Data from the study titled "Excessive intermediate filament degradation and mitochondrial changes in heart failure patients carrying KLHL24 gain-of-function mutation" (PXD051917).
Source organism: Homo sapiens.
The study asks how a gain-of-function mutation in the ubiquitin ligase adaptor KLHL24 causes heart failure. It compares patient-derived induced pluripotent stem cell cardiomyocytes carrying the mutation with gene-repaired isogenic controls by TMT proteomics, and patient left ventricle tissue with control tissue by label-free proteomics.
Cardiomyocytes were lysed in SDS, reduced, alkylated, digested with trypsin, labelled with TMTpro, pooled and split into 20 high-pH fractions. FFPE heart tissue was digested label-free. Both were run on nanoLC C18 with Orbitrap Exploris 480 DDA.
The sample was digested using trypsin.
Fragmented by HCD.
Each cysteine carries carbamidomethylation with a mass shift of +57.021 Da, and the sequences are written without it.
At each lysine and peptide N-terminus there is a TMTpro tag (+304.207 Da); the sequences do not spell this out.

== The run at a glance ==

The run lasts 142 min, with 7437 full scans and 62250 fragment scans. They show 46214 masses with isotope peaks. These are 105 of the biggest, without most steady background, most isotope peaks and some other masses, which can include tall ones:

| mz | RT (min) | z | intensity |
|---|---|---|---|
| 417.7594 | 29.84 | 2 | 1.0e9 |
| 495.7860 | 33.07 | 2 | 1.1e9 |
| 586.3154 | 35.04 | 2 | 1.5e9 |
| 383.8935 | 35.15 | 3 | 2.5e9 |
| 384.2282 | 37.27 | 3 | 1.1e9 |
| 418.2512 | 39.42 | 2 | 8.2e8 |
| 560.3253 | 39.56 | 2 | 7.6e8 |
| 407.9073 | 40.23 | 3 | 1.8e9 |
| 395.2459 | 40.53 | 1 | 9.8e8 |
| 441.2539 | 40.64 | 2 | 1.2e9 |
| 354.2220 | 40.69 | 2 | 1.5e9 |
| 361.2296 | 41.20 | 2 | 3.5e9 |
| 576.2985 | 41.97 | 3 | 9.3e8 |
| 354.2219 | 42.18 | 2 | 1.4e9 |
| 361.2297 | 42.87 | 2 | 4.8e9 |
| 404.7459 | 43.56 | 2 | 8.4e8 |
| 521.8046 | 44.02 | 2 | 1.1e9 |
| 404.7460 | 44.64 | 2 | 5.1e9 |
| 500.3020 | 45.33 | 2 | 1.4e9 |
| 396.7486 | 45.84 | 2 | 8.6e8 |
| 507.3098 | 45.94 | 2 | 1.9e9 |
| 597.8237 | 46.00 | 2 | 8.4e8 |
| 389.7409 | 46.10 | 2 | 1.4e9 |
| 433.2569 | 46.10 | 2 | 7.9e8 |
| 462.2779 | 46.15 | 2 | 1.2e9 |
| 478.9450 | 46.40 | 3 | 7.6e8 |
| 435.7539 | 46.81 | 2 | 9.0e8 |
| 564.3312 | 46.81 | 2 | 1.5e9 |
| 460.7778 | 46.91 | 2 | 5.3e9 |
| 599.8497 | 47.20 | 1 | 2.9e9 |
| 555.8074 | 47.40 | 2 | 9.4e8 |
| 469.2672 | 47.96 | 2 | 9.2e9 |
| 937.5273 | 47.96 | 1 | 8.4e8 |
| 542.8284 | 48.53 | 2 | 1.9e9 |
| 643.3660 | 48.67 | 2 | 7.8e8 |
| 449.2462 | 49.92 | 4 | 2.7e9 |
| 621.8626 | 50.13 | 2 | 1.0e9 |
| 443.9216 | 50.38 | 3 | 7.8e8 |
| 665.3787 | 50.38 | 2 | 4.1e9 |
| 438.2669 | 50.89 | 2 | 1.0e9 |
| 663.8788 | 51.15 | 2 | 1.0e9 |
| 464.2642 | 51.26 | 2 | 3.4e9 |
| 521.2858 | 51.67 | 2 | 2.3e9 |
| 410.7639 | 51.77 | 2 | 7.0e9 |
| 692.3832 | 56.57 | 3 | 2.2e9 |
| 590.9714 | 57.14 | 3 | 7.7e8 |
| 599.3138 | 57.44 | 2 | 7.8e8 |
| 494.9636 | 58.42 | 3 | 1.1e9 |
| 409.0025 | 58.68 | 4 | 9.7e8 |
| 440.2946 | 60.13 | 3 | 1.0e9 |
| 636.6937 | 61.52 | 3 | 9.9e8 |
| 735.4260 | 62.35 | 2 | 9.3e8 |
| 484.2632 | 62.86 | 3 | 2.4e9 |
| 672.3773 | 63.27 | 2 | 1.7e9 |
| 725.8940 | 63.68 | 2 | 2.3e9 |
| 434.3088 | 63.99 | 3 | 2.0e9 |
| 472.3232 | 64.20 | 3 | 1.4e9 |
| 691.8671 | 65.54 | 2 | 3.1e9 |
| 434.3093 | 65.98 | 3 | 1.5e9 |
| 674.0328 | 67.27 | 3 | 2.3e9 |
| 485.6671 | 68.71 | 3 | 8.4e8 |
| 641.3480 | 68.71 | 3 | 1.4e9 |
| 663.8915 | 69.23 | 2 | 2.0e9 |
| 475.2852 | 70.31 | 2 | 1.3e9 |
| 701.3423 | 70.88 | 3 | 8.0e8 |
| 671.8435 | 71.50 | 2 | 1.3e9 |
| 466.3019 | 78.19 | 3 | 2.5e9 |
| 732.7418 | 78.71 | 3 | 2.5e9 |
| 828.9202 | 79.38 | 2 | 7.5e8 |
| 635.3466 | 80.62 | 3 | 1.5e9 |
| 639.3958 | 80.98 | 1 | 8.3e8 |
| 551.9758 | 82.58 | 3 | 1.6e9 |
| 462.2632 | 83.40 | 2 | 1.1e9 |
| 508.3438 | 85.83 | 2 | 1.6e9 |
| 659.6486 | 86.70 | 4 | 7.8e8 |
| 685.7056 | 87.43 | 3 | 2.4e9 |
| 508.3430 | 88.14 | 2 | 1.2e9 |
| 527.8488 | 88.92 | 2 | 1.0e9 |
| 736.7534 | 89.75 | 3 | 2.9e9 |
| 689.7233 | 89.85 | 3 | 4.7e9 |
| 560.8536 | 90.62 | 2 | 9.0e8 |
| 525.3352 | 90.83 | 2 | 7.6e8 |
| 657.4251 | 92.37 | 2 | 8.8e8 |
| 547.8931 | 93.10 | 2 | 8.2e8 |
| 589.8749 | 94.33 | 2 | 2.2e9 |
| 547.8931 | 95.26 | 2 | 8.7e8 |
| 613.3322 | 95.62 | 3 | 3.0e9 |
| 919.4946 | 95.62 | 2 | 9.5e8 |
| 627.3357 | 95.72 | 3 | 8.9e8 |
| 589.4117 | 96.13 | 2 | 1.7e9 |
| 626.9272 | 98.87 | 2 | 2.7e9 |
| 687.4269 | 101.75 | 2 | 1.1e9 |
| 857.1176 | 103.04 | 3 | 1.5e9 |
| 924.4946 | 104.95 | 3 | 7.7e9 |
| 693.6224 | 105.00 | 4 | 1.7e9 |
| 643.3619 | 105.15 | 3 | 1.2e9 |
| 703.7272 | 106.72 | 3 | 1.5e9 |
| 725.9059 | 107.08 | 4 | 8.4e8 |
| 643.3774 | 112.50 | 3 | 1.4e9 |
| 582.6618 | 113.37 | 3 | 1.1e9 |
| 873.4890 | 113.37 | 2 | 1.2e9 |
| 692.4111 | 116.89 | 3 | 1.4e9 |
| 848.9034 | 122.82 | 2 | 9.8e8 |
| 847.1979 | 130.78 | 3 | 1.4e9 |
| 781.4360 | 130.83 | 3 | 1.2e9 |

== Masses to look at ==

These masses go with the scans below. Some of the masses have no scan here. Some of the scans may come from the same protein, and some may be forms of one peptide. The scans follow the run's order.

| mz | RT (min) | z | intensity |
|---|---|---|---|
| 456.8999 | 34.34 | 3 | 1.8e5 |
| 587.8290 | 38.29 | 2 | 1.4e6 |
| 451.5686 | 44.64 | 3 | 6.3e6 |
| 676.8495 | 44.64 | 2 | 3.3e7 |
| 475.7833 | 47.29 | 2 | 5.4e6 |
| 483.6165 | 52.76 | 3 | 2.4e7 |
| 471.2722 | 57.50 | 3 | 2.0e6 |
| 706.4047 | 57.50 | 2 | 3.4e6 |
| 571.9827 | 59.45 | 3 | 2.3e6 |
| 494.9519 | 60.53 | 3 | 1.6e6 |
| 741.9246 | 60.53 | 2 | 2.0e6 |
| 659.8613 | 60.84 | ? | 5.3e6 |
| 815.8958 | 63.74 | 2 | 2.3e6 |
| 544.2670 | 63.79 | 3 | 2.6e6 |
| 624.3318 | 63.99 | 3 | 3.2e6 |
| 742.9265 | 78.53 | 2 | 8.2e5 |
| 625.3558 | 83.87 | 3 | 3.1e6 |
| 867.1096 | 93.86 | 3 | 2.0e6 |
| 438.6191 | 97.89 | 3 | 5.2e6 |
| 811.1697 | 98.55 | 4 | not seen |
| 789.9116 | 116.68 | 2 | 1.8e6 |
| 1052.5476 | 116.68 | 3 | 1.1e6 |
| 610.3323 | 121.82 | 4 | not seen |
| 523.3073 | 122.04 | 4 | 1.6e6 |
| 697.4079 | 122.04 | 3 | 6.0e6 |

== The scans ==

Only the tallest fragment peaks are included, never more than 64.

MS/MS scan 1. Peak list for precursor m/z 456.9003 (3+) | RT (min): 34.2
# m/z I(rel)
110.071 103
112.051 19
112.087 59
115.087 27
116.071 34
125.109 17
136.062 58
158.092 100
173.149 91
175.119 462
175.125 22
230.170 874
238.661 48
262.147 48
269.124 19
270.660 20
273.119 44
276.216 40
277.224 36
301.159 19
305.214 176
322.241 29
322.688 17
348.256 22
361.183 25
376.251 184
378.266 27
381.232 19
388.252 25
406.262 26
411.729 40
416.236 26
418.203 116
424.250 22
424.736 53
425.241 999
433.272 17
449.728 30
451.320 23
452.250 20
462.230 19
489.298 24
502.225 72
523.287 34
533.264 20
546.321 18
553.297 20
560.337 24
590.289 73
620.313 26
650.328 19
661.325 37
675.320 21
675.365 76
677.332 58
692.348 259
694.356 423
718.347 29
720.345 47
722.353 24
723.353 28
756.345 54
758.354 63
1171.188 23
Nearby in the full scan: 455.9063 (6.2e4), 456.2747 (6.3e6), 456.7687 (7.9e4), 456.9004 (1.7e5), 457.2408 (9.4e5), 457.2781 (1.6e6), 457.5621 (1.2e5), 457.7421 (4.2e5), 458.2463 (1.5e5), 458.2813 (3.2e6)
Peak annotations: 112.09 = imm R-NH3, 158.09 = y1-NH3, 175.12 = y1, 305.21 = tag ion, 348.26 = a1, 376.25 = b1, 523.29 = b2, 533.26 = y4, 590.29 = y5, 661.33 = y6, 718.35 = y7
Candidate peptides:
1. AM(ox)QGAGTQER	99%
Protein: Annexin A7 (ANXA7, P20073)

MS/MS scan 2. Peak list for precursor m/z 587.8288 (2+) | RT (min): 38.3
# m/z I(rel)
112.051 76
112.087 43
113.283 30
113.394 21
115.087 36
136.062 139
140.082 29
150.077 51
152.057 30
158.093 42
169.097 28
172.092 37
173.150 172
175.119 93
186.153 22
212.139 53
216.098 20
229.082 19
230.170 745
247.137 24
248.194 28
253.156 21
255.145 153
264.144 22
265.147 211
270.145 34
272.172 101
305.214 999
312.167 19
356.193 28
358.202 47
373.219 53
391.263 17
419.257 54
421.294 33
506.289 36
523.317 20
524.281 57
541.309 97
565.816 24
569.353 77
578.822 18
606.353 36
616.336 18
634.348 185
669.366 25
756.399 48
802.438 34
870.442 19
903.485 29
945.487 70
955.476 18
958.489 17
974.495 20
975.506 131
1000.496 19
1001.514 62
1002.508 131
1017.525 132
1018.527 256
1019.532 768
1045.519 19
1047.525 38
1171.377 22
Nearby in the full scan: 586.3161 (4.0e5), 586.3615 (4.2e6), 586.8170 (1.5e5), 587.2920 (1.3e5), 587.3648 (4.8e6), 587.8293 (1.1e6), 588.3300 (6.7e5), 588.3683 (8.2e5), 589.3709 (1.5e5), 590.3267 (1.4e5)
Peak annotations: 112.09 = imm R-NH3, 158.09 = y1-NH3, 175.12 = y1, 255.15 = y2-NH3, 272.17 = y2, 305.21 = tag ion, 356.19 = y3-NH3, 373.22 = y3, 391.26 = a1, 419.26 = b1, 506.29 = b2, 524.28 = y5-NH3, 541.31 = y5, 578.82 = precursor-H2O++, 606.35 = a3, 616.34 = b3-H2O, 634.35 = b3, 669.37 = y6, 756.40 = y7, 802.44 = b5, 903.49 = b6
Candidate peptides:
1. NSQPATPR	99%
Protein: Sterol 26-hydroxylase, mitochondrial (CYP27A1, Q02318)

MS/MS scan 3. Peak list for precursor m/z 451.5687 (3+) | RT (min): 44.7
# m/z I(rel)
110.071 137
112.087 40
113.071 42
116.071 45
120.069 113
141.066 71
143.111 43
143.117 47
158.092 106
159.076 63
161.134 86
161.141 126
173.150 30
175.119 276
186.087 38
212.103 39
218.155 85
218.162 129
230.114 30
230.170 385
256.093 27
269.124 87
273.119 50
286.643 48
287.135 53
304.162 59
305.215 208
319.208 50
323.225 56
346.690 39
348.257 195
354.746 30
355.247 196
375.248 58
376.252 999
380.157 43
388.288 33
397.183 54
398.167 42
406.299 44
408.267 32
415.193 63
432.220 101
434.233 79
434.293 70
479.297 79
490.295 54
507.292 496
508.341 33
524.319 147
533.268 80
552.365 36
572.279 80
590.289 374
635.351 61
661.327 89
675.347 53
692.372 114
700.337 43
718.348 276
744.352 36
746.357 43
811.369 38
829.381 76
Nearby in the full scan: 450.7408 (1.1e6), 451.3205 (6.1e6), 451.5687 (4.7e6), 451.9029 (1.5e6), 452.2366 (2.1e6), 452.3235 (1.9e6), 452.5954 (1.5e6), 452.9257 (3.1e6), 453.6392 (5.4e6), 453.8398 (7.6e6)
Relative to scan 1, the neutral mass is about 15.99 Da lighter. Recurring here: that scan's b1, y1, y4, y5, y6 and y7. Shifted by that mass: that scan's b2 to 507.29.
Peak annotations: 112.09 = imm R-NH3, 141.07 = int. GT-H2O, 158.09 = y1-NH3, 159.08 = int. GT, 175.12 = y1, 186.09 = int. QG, 212.10 = int. TQ-H2O, 230.11 = int. TQ, 286.64 = y5-H2O++, 287.14 = y2-NH3, 304.16 = y2, 305.22 = tag ion, 348.26 = a1, 376.25 = b1, 415.19 = y3-NH3, 432.22 = y3, 479.30 = a2, 507.29 = b2, 533.27 = y4, 572.28 = y5-H2O, 590.29 = y5, 635.35 = b3, 661.33 = y6, 675.35 = b4-NH3, 692.37 = b4, 700.34 = y7-H2O, 718.35 = y7, 829.38 = y8-NH3
Candidate peptides:
1. AMQGAGTQER	99%
Protein: Annexin A7 (ANXA7, P20073)

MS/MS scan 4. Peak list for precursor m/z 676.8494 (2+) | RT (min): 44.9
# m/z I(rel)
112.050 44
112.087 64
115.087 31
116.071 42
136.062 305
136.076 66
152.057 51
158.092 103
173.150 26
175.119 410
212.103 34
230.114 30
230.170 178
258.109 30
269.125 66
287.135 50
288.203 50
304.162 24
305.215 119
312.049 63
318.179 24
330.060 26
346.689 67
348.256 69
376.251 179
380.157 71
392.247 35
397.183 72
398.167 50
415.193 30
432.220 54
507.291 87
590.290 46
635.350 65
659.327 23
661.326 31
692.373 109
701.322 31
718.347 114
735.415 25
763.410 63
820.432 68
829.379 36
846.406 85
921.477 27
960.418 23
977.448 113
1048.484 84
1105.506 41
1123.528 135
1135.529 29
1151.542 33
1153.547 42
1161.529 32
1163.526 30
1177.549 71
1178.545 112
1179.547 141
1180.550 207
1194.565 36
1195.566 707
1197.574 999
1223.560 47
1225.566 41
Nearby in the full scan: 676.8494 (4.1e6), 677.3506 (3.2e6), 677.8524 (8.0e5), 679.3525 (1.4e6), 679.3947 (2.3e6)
The same neutral mass as scan 3, in a different charge state and at about the same time. Shared peaks include scan 3's b3, b4, y1, y2, y3, y5, y6 and y7.
Peak annotations: 112.09 = imm R-NH3, 158.09 = y1-NH3, 175.12 = y1, 212.10 = int. AGT-H2O, 230.11 = int. AGT, 287.14 = y2-NH3, 304.16 = y2, 305.22 = tag ion, 348.26 = a1, 376.25 = b1, 415.19 = y3-NH3, 432.22 = y3, 507.29 = b2, 590.29 = y5, 635.35 = b3, 661.33 = y6, 692.37 = b4, 701.32 = y7-NH3, 718.35 = y7, 735.42 = a5, 763.41 = b5, 820.43 = b6, 829.38 = y8-NH3, 846.41 = y8, 921.48 = b7, 960.42 = y9-NH3, 977.45 = y9
Candidate peptides:
1. AMQGAGTQER	99%
Protein: Annexin A7 (ANXA7, P20073)

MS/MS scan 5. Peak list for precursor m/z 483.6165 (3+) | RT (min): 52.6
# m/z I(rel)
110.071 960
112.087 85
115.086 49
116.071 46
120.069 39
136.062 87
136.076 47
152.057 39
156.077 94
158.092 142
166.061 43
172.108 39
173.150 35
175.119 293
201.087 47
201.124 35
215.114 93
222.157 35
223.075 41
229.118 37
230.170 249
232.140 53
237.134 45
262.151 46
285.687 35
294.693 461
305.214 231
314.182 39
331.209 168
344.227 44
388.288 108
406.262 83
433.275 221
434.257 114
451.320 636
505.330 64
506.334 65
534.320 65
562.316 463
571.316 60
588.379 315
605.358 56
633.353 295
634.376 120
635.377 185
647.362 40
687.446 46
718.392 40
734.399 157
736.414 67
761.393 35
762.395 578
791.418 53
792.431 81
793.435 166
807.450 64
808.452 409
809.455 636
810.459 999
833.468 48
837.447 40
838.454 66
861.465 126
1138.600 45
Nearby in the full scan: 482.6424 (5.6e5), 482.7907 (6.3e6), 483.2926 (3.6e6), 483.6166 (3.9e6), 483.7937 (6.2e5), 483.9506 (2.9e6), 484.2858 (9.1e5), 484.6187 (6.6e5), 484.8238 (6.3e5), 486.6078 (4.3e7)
Peak annotations: 110.07 = imm H, 201.09 = int. EA, 201.12 = int. EV-CO, 229.12 = int. EV, 237.13 = int. VH, 294.69 = y2++, 305.21 = tag ion, 344.23 = y3++, 433.28 = b1, 451.32 = y1, 534.32 = a2, 562.32 = b2, 588.38 = y2, 605.36 = a3, 633.35 = b3, 687.45 = y3, 734.40 = a4, 762.40 = b4, 833.47 = a5, 861.47 = b5
Candidate peptides:
1. QEAEVHK	99%
Protein: Periplakin (PPL, O60437)

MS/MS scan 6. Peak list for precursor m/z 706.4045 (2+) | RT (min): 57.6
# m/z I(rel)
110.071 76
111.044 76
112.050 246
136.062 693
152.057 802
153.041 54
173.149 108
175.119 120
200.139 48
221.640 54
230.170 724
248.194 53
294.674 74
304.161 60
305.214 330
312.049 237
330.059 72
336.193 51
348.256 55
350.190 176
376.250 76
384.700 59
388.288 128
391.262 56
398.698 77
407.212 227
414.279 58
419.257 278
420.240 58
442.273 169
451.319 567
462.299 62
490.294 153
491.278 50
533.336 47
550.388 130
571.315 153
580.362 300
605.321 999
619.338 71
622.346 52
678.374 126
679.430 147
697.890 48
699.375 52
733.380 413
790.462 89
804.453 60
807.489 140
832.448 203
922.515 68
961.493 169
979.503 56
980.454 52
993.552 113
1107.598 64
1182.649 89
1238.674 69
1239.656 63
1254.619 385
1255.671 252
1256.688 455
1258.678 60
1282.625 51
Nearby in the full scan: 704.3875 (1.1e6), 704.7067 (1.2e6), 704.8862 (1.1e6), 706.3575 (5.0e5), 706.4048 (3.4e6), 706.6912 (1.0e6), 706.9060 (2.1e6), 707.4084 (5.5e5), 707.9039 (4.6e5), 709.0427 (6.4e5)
Peak annotations: 305.21 = tag ion, 391.26 = a1, 419.26 = b1, 451.32 = y1, 462.30 = a2, 490.29 = b2, 580.36 = y2, 605.32 = b3, 679.43 = y3, 697.89 = precursor-NH3++, 733.38 = b4, 790.46 = y4-NH3, 804.45 = a5, 807.49 = y4, 832.45 = b5, 922.52 = y5, 961.49 = b6, 993.55 = y6
Candidate peptides:
1. NADQVEK	99%
Protein: Periplakin (PPL, O60437)

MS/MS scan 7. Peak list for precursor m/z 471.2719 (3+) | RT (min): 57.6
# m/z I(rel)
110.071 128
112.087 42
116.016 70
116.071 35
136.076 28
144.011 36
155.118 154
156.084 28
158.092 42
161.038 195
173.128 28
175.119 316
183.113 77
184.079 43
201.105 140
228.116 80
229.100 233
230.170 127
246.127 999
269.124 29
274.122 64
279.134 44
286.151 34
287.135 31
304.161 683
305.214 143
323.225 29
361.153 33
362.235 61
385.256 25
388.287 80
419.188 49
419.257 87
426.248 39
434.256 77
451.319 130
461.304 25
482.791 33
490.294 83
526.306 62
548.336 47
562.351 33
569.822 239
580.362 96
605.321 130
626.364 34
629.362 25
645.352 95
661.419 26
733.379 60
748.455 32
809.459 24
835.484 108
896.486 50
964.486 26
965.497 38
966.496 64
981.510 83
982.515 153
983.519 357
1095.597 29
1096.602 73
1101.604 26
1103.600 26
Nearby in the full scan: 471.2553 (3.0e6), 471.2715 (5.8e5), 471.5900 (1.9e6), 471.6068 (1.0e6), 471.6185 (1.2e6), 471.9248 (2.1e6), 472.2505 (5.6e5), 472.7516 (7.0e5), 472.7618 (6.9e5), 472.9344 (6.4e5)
The same neutral mass as scan 6, in a different charge state and at about the same time. Shared peaks include scan 6's b1, b2, b3, b4, y1 and y2.
Peak annotations: 305.21 = tag ion, 419.26 = b1, 451.32 = y1, 490.29 = b2, 562.35 = y2-H2O, 580.36 = y2, 605.32 = b3, 661.42 = y3-H2O, 733.38 = b4
Candidate peptides:
1. NADQVEK	90%
Protein: Periplakin (PPL, O60437)

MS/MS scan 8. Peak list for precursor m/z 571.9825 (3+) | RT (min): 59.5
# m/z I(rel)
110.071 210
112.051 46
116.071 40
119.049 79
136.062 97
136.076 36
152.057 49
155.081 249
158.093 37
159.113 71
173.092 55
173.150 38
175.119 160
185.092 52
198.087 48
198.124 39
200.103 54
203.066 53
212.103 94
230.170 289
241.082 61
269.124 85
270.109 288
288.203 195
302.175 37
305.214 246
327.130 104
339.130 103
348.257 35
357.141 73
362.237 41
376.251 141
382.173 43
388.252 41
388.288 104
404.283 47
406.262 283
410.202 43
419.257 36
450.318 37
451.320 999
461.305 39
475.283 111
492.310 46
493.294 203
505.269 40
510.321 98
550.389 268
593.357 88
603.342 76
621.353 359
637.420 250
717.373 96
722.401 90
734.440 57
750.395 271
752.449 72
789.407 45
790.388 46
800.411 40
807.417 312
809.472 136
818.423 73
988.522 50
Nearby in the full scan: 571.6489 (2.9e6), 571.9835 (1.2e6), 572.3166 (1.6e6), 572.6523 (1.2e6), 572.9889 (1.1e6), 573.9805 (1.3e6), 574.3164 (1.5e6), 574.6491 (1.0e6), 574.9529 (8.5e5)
Peak annotations: 155.08 = int. GP, 203.07 = int. DS, 212.10 = int. GPG, 270.11 = int. PGD, 305.21 = tag ion, 327.13 = int. GPGD, 357.14 = int. PGDS, 406.26 = b1, 451.32 = y1, 475.28 = b2-H2O, 493.29 = b2, 550.39 = y2, 593.36 = a3, 603.34 = b3-H2O, 621.35 = b3, 637.42 = y3, 722.40 = a4, 734.44 = y4-H2O, 750.40 = b4, 752.45 = y4, 789.41 = b5-H2O, 790.39 = b5-NH3, 807.42 = b5, 809.47 = y5
Candidate peptides:
1. TSQEGPGDSVK as its M+1 isotope	99%
Protein: Kinesin light chain 4 (KLC4, Q9NSK0)

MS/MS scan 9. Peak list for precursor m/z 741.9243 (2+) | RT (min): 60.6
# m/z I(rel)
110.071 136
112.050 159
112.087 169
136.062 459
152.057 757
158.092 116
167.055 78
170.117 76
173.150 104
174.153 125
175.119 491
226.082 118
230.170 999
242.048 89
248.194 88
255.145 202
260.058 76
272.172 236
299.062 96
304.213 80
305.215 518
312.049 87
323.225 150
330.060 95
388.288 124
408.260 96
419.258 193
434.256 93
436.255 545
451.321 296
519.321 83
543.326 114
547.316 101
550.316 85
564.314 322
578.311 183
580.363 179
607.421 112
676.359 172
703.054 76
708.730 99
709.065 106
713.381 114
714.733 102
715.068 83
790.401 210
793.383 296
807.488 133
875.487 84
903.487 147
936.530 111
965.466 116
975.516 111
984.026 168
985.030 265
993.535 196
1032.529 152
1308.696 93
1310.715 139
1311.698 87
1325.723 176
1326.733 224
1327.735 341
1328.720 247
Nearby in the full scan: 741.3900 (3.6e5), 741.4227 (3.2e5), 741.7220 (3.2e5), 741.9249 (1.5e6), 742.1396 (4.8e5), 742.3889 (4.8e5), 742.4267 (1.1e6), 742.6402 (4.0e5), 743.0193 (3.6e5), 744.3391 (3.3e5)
Peak annotations: 305.22 = tag ion, 419.26 = b1, 451.32 = y1, 519.32 = a2, 547.32 = b2, 580.36 = y2, 676.36 = b3, 790.40 = b4, 807.49 = y4, 875.49 = a5, 903.49 = b5, 936.53 = y5, 1032.53 = b6
Candidate peptides:
1. NQENLEK	90%
Protein: Uncharacterized protein C1orf21 (C1orf21, Q9H246)

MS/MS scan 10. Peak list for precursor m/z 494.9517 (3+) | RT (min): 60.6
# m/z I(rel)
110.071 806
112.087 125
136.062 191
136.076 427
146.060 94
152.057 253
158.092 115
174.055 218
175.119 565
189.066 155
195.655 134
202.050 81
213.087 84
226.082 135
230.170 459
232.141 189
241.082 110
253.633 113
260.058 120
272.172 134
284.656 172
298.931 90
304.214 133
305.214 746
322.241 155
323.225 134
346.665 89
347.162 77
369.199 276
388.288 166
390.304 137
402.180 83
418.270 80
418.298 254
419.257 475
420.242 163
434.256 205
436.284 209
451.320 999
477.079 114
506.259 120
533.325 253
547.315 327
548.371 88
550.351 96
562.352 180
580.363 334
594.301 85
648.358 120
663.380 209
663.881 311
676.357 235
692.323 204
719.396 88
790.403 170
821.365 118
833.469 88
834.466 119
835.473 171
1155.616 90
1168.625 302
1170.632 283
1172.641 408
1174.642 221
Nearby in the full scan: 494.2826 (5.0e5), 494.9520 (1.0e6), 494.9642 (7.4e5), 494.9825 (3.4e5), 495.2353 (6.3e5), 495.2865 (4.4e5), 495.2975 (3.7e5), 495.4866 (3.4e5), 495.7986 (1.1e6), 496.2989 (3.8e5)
The same neutral mass as scan 9, at another charge and at about the same time. The peaks in common include that scan's b1, b2, b3, b4, y1 and y2.
Peak annotations: 305.21 = tag ion, 419.26 = b1, 451.32 = y1, 547.32 = b2, 562.35 = y2-H2O, 580.36 = y2, 648.36 = a3, 676.36 = b3, 790.40 = b4
Candidate peptides:
1. NQENLEK	98%
Protein: Uncharacterized protein C1orf21 (C1orf21, Q9H246)

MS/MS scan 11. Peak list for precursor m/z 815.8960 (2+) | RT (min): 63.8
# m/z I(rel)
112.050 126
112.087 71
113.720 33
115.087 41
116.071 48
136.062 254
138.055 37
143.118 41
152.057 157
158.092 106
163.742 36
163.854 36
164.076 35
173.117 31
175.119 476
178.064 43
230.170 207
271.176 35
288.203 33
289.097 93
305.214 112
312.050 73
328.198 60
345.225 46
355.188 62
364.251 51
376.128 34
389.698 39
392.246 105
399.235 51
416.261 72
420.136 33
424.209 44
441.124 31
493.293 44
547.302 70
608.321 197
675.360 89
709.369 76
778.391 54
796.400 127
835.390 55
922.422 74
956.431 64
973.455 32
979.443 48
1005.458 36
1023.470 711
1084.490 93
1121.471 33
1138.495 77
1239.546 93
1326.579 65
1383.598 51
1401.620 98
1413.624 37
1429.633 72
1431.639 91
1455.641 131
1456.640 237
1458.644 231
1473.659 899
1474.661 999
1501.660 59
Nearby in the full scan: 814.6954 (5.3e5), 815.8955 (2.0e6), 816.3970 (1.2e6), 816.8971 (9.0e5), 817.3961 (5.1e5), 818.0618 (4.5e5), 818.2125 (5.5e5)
Peak annotations: 112.09 = imm R-NH3, 158.09 = y1-NH3, 175.12 = y1, 271.18 = y2-NH3, 288.20 = y2, 305.21 = tag ion, 328.20 = y3-NH3, 345.23 = y3, 364.25 = a1, 376.13 = int. SCQ, 392.25 = b1, 399.24 = y4-NH3, 416.26 = y4, 420.14 = int. CQM, 493.29 = b2, 547.30 = y5, 608.32 = b3, 675.36 = y6, 709.37 = b4, 778.39 = b5-H2O, 796.40 = b5, 835.39 = y7, 922.42 = y8, 956.43 = b6, 1005.46 = y9-H2O, 1023.47 = y9, 1084.49 = b7, 1121.47 = y10-NH3, 1138.50 = y10, 1239.55 = y11
Candidate peptides:
1. STDTSCQMAGLR	99%
Protein: Kinetochore protein Spc25 (SPC25, Q9HBM1)

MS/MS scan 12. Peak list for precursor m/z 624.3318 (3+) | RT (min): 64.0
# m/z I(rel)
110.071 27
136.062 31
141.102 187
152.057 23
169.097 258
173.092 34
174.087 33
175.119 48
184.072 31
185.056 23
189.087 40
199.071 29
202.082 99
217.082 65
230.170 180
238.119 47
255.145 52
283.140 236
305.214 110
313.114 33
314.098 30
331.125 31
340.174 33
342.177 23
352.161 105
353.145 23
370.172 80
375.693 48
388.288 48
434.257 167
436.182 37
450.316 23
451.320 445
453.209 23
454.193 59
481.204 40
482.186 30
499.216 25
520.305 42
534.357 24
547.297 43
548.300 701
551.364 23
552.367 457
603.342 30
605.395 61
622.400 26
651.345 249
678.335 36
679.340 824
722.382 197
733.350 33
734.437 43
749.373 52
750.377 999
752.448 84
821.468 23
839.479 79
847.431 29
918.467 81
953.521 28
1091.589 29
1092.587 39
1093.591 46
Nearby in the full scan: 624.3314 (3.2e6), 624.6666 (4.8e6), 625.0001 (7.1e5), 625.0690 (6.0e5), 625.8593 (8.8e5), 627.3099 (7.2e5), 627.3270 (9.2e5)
Peak annotations: 141.10 = int. AP-CO, 169.10 = int. AP, 173.09 = int. AT, 174.09 = int. NS-CO, 184.07 = int. NS-H2O, 189.09 = int. SE-CO, 199.07 = int. SE-H2O, 202.08 = int. NS, 217.08 = int. SE, 283.14 = int. PAN, 305.21 = tag ion, 313.11 = int. NSE-H2O, 331.13 = int. NSE, 370.17 = int. PANS, 434.26 = b1, 451.32 = y1, 499.22 = int. PANSE, 520.31 = a2, 534.36 = y2-H2O, 548.30 = b2, 552.37 = y2, 605.40 = y3-H2O, 651.35 = a3, 679.34 = b3, 722.38 = a4, 733.35 = b4-NH3, 734.44 = y4-H2O, 750.38 = b4, 752.45 = y4, 821.47 = y5-H2O, 839.48 = y5, 847.43 = b5, 918.47 = b6, 953.52 = y6
Candidate peptides:
1. ENMAPANSEATK	99%
Protein: Rab11 family-interacting protein 1 (RAB11FIP1, Q6WKZ4)

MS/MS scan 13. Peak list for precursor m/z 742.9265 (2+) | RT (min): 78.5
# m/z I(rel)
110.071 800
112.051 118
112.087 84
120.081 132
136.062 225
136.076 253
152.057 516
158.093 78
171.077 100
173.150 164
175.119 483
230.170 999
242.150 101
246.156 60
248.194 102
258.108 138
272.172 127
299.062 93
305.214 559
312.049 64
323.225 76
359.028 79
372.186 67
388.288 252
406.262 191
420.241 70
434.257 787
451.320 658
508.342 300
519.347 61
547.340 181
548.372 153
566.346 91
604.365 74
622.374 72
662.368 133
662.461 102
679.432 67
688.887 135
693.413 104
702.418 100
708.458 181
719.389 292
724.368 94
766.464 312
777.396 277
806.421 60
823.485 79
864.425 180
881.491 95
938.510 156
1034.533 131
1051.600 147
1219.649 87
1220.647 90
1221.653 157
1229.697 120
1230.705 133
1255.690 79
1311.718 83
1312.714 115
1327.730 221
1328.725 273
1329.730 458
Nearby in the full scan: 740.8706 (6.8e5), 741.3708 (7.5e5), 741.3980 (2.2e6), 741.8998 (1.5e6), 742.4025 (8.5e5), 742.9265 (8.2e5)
Peak annotations: 305.21 = tag ion, 406.26 = a1, 434.26 = b1, 451.32 = y1, 508.34 = y2, 519.35 = a2, 547.34 = b2, 662.37 = b3, 708.46 = y4, 777.40 = b4, 823.49 = y5, 864.43 = b5, 938.51 = y6, 1034.53 = b7, 1051.60 = y7
Candidate peptides:
1. EIDDSIGK	99%
Protein: N-acetylgalactosamine-6-sulfatase (GALNS, P34059)

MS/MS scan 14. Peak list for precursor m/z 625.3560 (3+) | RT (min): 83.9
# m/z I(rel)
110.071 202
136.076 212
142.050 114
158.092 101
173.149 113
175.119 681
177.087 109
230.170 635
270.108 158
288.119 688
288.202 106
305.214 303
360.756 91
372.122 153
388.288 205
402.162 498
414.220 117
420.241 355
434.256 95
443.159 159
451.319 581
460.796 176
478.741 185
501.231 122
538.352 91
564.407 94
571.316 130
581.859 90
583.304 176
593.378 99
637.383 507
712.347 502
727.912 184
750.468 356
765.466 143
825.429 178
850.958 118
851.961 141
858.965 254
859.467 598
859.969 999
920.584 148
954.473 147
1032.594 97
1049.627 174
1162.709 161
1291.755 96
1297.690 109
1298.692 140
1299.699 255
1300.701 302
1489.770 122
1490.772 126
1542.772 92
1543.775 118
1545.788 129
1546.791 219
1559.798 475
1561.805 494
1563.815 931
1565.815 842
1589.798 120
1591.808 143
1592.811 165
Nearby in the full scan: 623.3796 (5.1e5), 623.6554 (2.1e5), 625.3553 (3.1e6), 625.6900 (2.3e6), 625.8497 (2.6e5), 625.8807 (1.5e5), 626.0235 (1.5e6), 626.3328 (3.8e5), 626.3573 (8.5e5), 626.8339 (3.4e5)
Peak annotations: 136.08 = imm Y, 158.09 = y1-NH3, 175.12 = y1, 288.20 = y2, 305.21 = tag ion, 360.76 = y3++, 420.24 = b1, 460.80 = y5++, 581.86 = y7++, 583.30 = b2, 712.35 = b3, 727.91 = y9++, 825.43 = b4, 920.58 = y5, 954.47 = b5, 1032.59 = y6-NH3, 1049.63 = y6, 1162.71 = y7, 1291.76 = y8
Candidate peptides:
1. DYELEAEKLR	99%
Protein: Periplakin (PPL, O60437)

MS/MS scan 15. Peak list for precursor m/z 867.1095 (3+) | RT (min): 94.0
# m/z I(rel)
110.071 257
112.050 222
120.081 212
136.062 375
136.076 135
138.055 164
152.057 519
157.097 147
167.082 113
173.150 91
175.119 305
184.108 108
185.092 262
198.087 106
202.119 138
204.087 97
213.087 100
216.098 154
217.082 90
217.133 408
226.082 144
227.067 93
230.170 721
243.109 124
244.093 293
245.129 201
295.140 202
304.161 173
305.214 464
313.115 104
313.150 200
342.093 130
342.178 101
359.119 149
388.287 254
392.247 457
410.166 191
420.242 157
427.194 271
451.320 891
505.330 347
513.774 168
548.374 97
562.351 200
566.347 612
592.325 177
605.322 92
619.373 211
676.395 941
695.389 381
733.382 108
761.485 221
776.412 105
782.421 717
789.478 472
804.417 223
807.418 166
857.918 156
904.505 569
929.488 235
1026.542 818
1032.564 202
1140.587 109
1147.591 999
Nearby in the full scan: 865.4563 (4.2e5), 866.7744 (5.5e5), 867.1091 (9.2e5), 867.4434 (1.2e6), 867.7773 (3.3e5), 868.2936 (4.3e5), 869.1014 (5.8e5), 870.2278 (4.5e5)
Peak annotations: 120.08 = imm F, 157.10 = int. PS-CO, 167.08 = int. PS-H2O, 185.09 = int. PS, 198.09 = int. SQ-H2O, 213.09 = int. DP, 216.10 = int. SQ, 217.08 = int. SE, 217.13 = int. PF-CO, 243.11 = int. QN, 244.09 = int. DQ, 245.13 = int. PF, 295.14 = int. PSQ-H2O, 305.21 = tag ion, 313.15 = int. PSQ, 359.12 = int. DQD, 392.25 = b1, 427.19 = int. PSQN, 451.32 = y1, 505.33 = b2, 513.77 = y6++, 562.35 = b3, 566.35 = y2, 619.37 = b4, 676.40 = b5, 695.39 = y3, 761.49 = a6, 782.42 = y4, 789.48 = b6, 904.51 = b7, 929.49 = y5, 1026.54 = y6, 1032.56 = b8, 1140.59 = y7, 1147.59 = b9
Candidate peptides:
1. SIGGGIDQDPSQNPFSEDK	99%
Protein: Tax1-binding protein 3 (TAX1BP3, O14907)

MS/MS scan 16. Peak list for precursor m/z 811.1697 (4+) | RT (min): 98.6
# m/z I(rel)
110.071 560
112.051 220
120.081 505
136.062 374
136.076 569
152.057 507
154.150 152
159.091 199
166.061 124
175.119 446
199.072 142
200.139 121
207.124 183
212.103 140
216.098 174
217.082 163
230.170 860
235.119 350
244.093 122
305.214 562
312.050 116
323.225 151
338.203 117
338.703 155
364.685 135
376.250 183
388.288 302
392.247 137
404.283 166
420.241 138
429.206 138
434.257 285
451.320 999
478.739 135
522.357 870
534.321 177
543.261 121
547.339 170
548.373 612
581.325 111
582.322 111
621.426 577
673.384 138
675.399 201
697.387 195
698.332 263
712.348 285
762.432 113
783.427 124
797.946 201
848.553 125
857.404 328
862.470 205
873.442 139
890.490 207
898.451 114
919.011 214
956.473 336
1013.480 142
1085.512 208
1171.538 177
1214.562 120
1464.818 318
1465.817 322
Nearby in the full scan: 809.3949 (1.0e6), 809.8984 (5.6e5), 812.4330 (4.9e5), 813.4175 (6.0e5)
Peak annotations: 110.07 = imm H, 120.08 = imm F, 136.08 = imm Y, 305.21 = tag ion, 392.25 = a1, 420.24 = b1, 451.32 = y1, 712.35 = b3, 797.95 = y11++, 862.47 = y12++, 898.45 = b5, 919.01 = y13++, 1013.48 = b6, 1171.54 = b8
Candidate peptides:
1. DYEVSDSAPHLEGLAEFQENVRK	90%
Protein: Kinetochore protein Spc25 (SPC25, Q9HBM1)

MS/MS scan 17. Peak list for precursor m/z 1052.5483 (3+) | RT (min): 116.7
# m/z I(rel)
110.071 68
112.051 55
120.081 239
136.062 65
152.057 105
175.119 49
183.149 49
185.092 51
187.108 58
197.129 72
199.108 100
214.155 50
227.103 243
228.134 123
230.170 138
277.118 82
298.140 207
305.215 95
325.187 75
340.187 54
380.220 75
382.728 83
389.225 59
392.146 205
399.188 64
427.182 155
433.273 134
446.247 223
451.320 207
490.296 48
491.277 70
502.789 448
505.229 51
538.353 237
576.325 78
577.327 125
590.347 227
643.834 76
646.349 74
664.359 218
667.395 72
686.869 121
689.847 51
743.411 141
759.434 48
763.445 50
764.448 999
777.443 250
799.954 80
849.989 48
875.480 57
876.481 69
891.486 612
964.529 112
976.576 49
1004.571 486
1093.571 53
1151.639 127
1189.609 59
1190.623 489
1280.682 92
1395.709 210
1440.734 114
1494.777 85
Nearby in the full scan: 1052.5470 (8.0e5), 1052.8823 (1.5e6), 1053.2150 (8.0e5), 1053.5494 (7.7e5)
Peak annotations: 120.08 = imm F, 199.11 = int. EP-CO, 227.10 = int. EP, 228.13 = int. LN, 277.12 = int. FE, 298.14 = int. PEA, 305.22 = tag ion, 382.73 = y4++, 392.15 = int. FED, 427.18 = int. EPEA, 433.27 = b1, 451.32 = y1, 490.30 = b2, 505.23 = int. LFED, 538.35 = y2, 577.33 = b3, 646.35 = b4-H2O, 664.36 = b4, 667.40 = y3, 759.43 = b5-H2O, 764.45 = y4, 777.44 = b5, 875.48 = y5-H2O, 891.49 = b6, 964.53 = y6, 976.58 = a7, 1004.57 = b7, 1093.57 = y7, 1151.64 = b8, 1190.62 = y8, 1280.68 = b9, 1395.71 = b10, 1494.78 = b11
Candidate peptides:
1. QGSSLNLFEDVQITEPEAEPESK	99%
Protein: Rab11 family-interacting protein 1 (RAB11FIP1, Q6WKZ4)

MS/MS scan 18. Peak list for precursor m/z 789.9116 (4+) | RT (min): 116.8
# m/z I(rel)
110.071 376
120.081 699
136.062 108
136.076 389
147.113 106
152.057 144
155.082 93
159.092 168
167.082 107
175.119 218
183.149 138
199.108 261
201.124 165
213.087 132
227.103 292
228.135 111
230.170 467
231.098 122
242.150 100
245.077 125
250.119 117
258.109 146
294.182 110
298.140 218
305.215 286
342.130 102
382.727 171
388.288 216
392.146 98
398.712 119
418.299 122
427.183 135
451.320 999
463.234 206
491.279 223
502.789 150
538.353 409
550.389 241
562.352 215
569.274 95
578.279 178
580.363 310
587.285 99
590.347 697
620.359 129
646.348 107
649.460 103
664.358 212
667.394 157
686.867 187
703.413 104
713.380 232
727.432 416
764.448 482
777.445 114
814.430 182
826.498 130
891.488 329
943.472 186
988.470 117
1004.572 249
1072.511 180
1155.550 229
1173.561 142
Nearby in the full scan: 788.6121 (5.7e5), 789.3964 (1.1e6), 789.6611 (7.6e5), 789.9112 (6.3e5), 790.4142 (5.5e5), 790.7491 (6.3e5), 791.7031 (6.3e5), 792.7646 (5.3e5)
Peak annotations: 120.08 = imm F, 298.14 = int. PEA, 305.22 = tag ion, 382.73 = y4++, 392.15 = int. FED, 427.18 = int. EPEA, 451.32 = y1, 538.35 = y2, 646.35 = b4-H2O, 664.36 = b4, 667.39 = y3, 764.45 = y4, 777.45 = b5, 891.49 = b6, 1004.57 = b7
Candidate peptides:
1. QGSSLNLFEDVQITEPEAEPESK as its M+1 isotope	90%
Protein: Rab11 family-interacting protein 1 (RAB11FIP1, Q6WKZ4)

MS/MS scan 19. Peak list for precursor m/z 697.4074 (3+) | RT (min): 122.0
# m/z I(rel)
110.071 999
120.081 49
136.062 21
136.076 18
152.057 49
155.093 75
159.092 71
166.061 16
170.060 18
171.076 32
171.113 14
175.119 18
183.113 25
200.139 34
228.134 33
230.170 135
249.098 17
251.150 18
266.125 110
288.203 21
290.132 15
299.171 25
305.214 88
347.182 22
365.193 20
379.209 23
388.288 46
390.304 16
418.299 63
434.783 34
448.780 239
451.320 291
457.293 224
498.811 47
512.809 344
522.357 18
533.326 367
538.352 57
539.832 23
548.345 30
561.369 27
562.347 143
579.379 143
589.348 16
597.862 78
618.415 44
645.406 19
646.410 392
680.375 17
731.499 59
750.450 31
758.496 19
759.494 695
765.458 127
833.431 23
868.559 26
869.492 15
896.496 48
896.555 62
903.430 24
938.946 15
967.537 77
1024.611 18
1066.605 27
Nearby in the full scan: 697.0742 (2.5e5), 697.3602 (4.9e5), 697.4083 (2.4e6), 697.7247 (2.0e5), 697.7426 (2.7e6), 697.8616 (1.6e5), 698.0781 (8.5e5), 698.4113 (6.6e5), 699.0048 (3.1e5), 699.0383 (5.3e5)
Peak annotations: 110.07 = imm H, 159.09 = imm W, 171.11 = int. VA, 200.14 = int. QV-CO, 228.13 = int. QV, 251.15 = int. LH, 266.13 = int. HQ, 299.17 = int. QVA, 305.21 = tag ion, 365.19 = int. HQV, 379.21 = int. LHQ, 390.30 = a1, 418.30 = b1, 448.78 = b5++, 451.32 = y1, 512.81 = b6++, 533.33 = b2, 561.37 = y2-H2O, 562.35 = b7++, 579.38 = y2, 589.35 = b8-NH3++, 597.86 = b8++, 618.42 = a3, 646.41 = b3, 731.50 = a4, 759.49 = b4, 765.46 = y3, 868.56 = a5, 896.50 = y4, 896.56 = b5, 967.54 = y5, 1024.61 = b6, 1066.61 = y6
Candidate peptides:
1. LDILHQVAMWQK	99%
Protein: Large ribosomal subunit protein uL4m (MRPL4, Q9BYD3)

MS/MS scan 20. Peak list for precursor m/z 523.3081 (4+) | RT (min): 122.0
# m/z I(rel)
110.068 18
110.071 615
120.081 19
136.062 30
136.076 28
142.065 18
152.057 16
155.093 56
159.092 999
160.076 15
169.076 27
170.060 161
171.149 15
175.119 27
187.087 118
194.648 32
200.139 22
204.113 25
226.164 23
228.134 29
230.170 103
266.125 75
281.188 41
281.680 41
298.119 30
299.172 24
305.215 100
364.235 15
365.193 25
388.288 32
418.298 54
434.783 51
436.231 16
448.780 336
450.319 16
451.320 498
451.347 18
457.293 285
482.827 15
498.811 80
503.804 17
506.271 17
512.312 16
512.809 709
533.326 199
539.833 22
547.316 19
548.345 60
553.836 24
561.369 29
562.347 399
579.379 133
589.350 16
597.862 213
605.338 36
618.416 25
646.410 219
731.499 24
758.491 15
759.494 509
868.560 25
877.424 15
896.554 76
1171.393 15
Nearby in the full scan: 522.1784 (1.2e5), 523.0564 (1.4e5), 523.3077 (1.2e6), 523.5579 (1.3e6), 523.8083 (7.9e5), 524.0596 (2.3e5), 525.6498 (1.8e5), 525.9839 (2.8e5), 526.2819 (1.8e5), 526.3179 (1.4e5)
The same neutral mass as scan 19, in a different charge state and at about the same time. Shared peaks include scan 19's b4, b5, b5++, b6++, b7++, b8++, y1 and y2.
Peak annotations: 110.07 = imm H, 159.09 = imm W, 200.14 = int. QV-CO, 226.16 = y1++, 228.13 = int. QV, 266.13 = int. HQ, 281.68 = y2-NH3++, 299.17 = int. QVA, 305.22 = tag ion, 364.24 = int. ILH, 365.19 = int. HQV, 418.30 = b1, 436.23 = int. HQVA, 448.78 = b5++, 451.32 = y1, 503.80 = b6-H2O++, 512.81 = b6++, 533.33 = b2, 553.84 = b7-NH3++, 561.37 = y2-H2O, 562.35 = b7++, 579.38 = y2, 589.35 = b8-NH3++, 597.86 = b8++, 618.42 = a3, 646.41 = b3, 731.50 = a4, 759.49 = b4, 868.56 = a5, 896.55 = b5
Candidate peptides:
1. LDILHQVAMWQK	99%
Protein: Large ribosomal subunit protein uL4m (MRPL4, Q9BYD3)

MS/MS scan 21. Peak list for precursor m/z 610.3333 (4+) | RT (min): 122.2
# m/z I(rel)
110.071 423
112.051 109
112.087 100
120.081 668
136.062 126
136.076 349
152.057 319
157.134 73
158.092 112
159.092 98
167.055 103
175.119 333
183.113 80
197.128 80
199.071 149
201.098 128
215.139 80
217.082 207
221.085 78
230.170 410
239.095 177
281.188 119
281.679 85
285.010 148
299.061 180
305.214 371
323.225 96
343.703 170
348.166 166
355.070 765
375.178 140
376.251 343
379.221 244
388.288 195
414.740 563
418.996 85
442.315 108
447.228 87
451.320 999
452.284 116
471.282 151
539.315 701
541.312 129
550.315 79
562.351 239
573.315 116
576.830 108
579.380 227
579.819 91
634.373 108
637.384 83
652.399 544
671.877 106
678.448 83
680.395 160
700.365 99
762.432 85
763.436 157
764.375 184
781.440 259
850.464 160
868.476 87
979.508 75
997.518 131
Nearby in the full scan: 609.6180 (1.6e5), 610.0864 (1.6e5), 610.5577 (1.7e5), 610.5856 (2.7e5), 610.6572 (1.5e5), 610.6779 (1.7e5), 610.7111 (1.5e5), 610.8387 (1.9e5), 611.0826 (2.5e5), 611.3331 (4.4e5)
Peak annotations: none made
Candidate peptides: no reliable match

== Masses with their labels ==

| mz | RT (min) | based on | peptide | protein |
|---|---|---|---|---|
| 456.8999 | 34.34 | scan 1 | AM(ox)QGAGTQER | ANXA7 |
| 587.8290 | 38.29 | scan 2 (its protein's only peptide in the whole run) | NSQPATPR | CYP27A1 (rests on one peptide) |
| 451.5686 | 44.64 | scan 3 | AMQGAGTQER | ANXA7 |
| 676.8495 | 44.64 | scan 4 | AMQGAGTQER | ANXA7 |
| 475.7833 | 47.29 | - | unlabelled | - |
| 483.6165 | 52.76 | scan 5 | QEAEVHK | PPL |
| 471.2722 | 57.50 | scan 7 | NADQVEK | PPL |
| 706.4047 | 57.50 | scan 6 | NADQVEK | PPL |
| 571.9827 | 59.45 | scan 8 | TSQEGPGDSVK as its M+1 isotope | KLC4 |
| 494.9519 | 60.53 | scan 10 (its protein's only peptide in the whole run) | NQENLEK | C1orf21 (rests on one peptide) |
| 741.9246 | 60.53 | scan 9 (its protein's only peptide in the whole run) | NQENLEK | C1orf21 (rests on one peptide) |
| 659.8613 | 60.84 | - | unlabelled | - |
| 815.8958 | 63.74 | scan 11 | STDTSCQMAGLR | SPC25 |
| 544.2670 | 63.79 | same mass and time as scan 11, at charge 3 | STDTSCQMAGLR | SPC25 |
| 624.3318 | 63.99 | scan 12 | ENMAPANSEATK | RAB11FIP1 |
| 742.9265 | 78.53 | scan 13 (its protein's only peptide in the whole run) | EIDDSIGK | GALNS (rests on one peptide) |
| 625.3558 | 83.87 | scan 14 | DYELEAEKLR | PPL |
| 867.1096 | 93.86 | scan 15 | SIGGGIDQDPSQNPFSEDK | TAX1BP3 |
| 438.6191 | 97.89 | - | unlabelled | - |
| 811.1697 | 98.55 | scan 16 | DYEVSDSAPHLEGLAEFQENVRK | SPC25 |
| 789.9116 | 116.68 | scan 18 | QGSSLNLFEDVQITEPEAEPESK as its M+1 isotope | RAB11FIP1 |
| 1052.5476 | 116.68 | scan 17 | QGSSLNLFEDVQITEPEAEPESK | RAB11FIP1 |
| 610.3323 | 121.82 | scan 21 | unlabelled | - |
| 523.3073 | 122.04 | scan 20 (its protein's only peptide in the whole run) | LDILHQVAMWQK | MRPL4 (rests on one peptide) |
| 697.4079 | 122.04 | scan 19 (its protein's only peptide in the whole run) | LDILHQVAMWQK | MRPL4 (rests on one peptide) |

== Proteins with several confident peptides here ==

- Scans 5, 6, 7 and 14: 3 peptides of Periplakin (PPL, O60437). These scans cover residues 37-43, 700-706 and 800-809 of its 1756 residues.
- Scans 11 and 16: 2 peptides of Kinetochore protein Spc25 (SPC25, Q9HBM1). These scans cover residues 22-33 and 181-203 of its 224 residues.
- Scans 12, 17 and 18: 2 peptides of Rab11 family-interacting protein 1 (RAB11FIP1, Q6WKZ4). These scans cover residues 410-421 and 498-520 of its 1283 residues.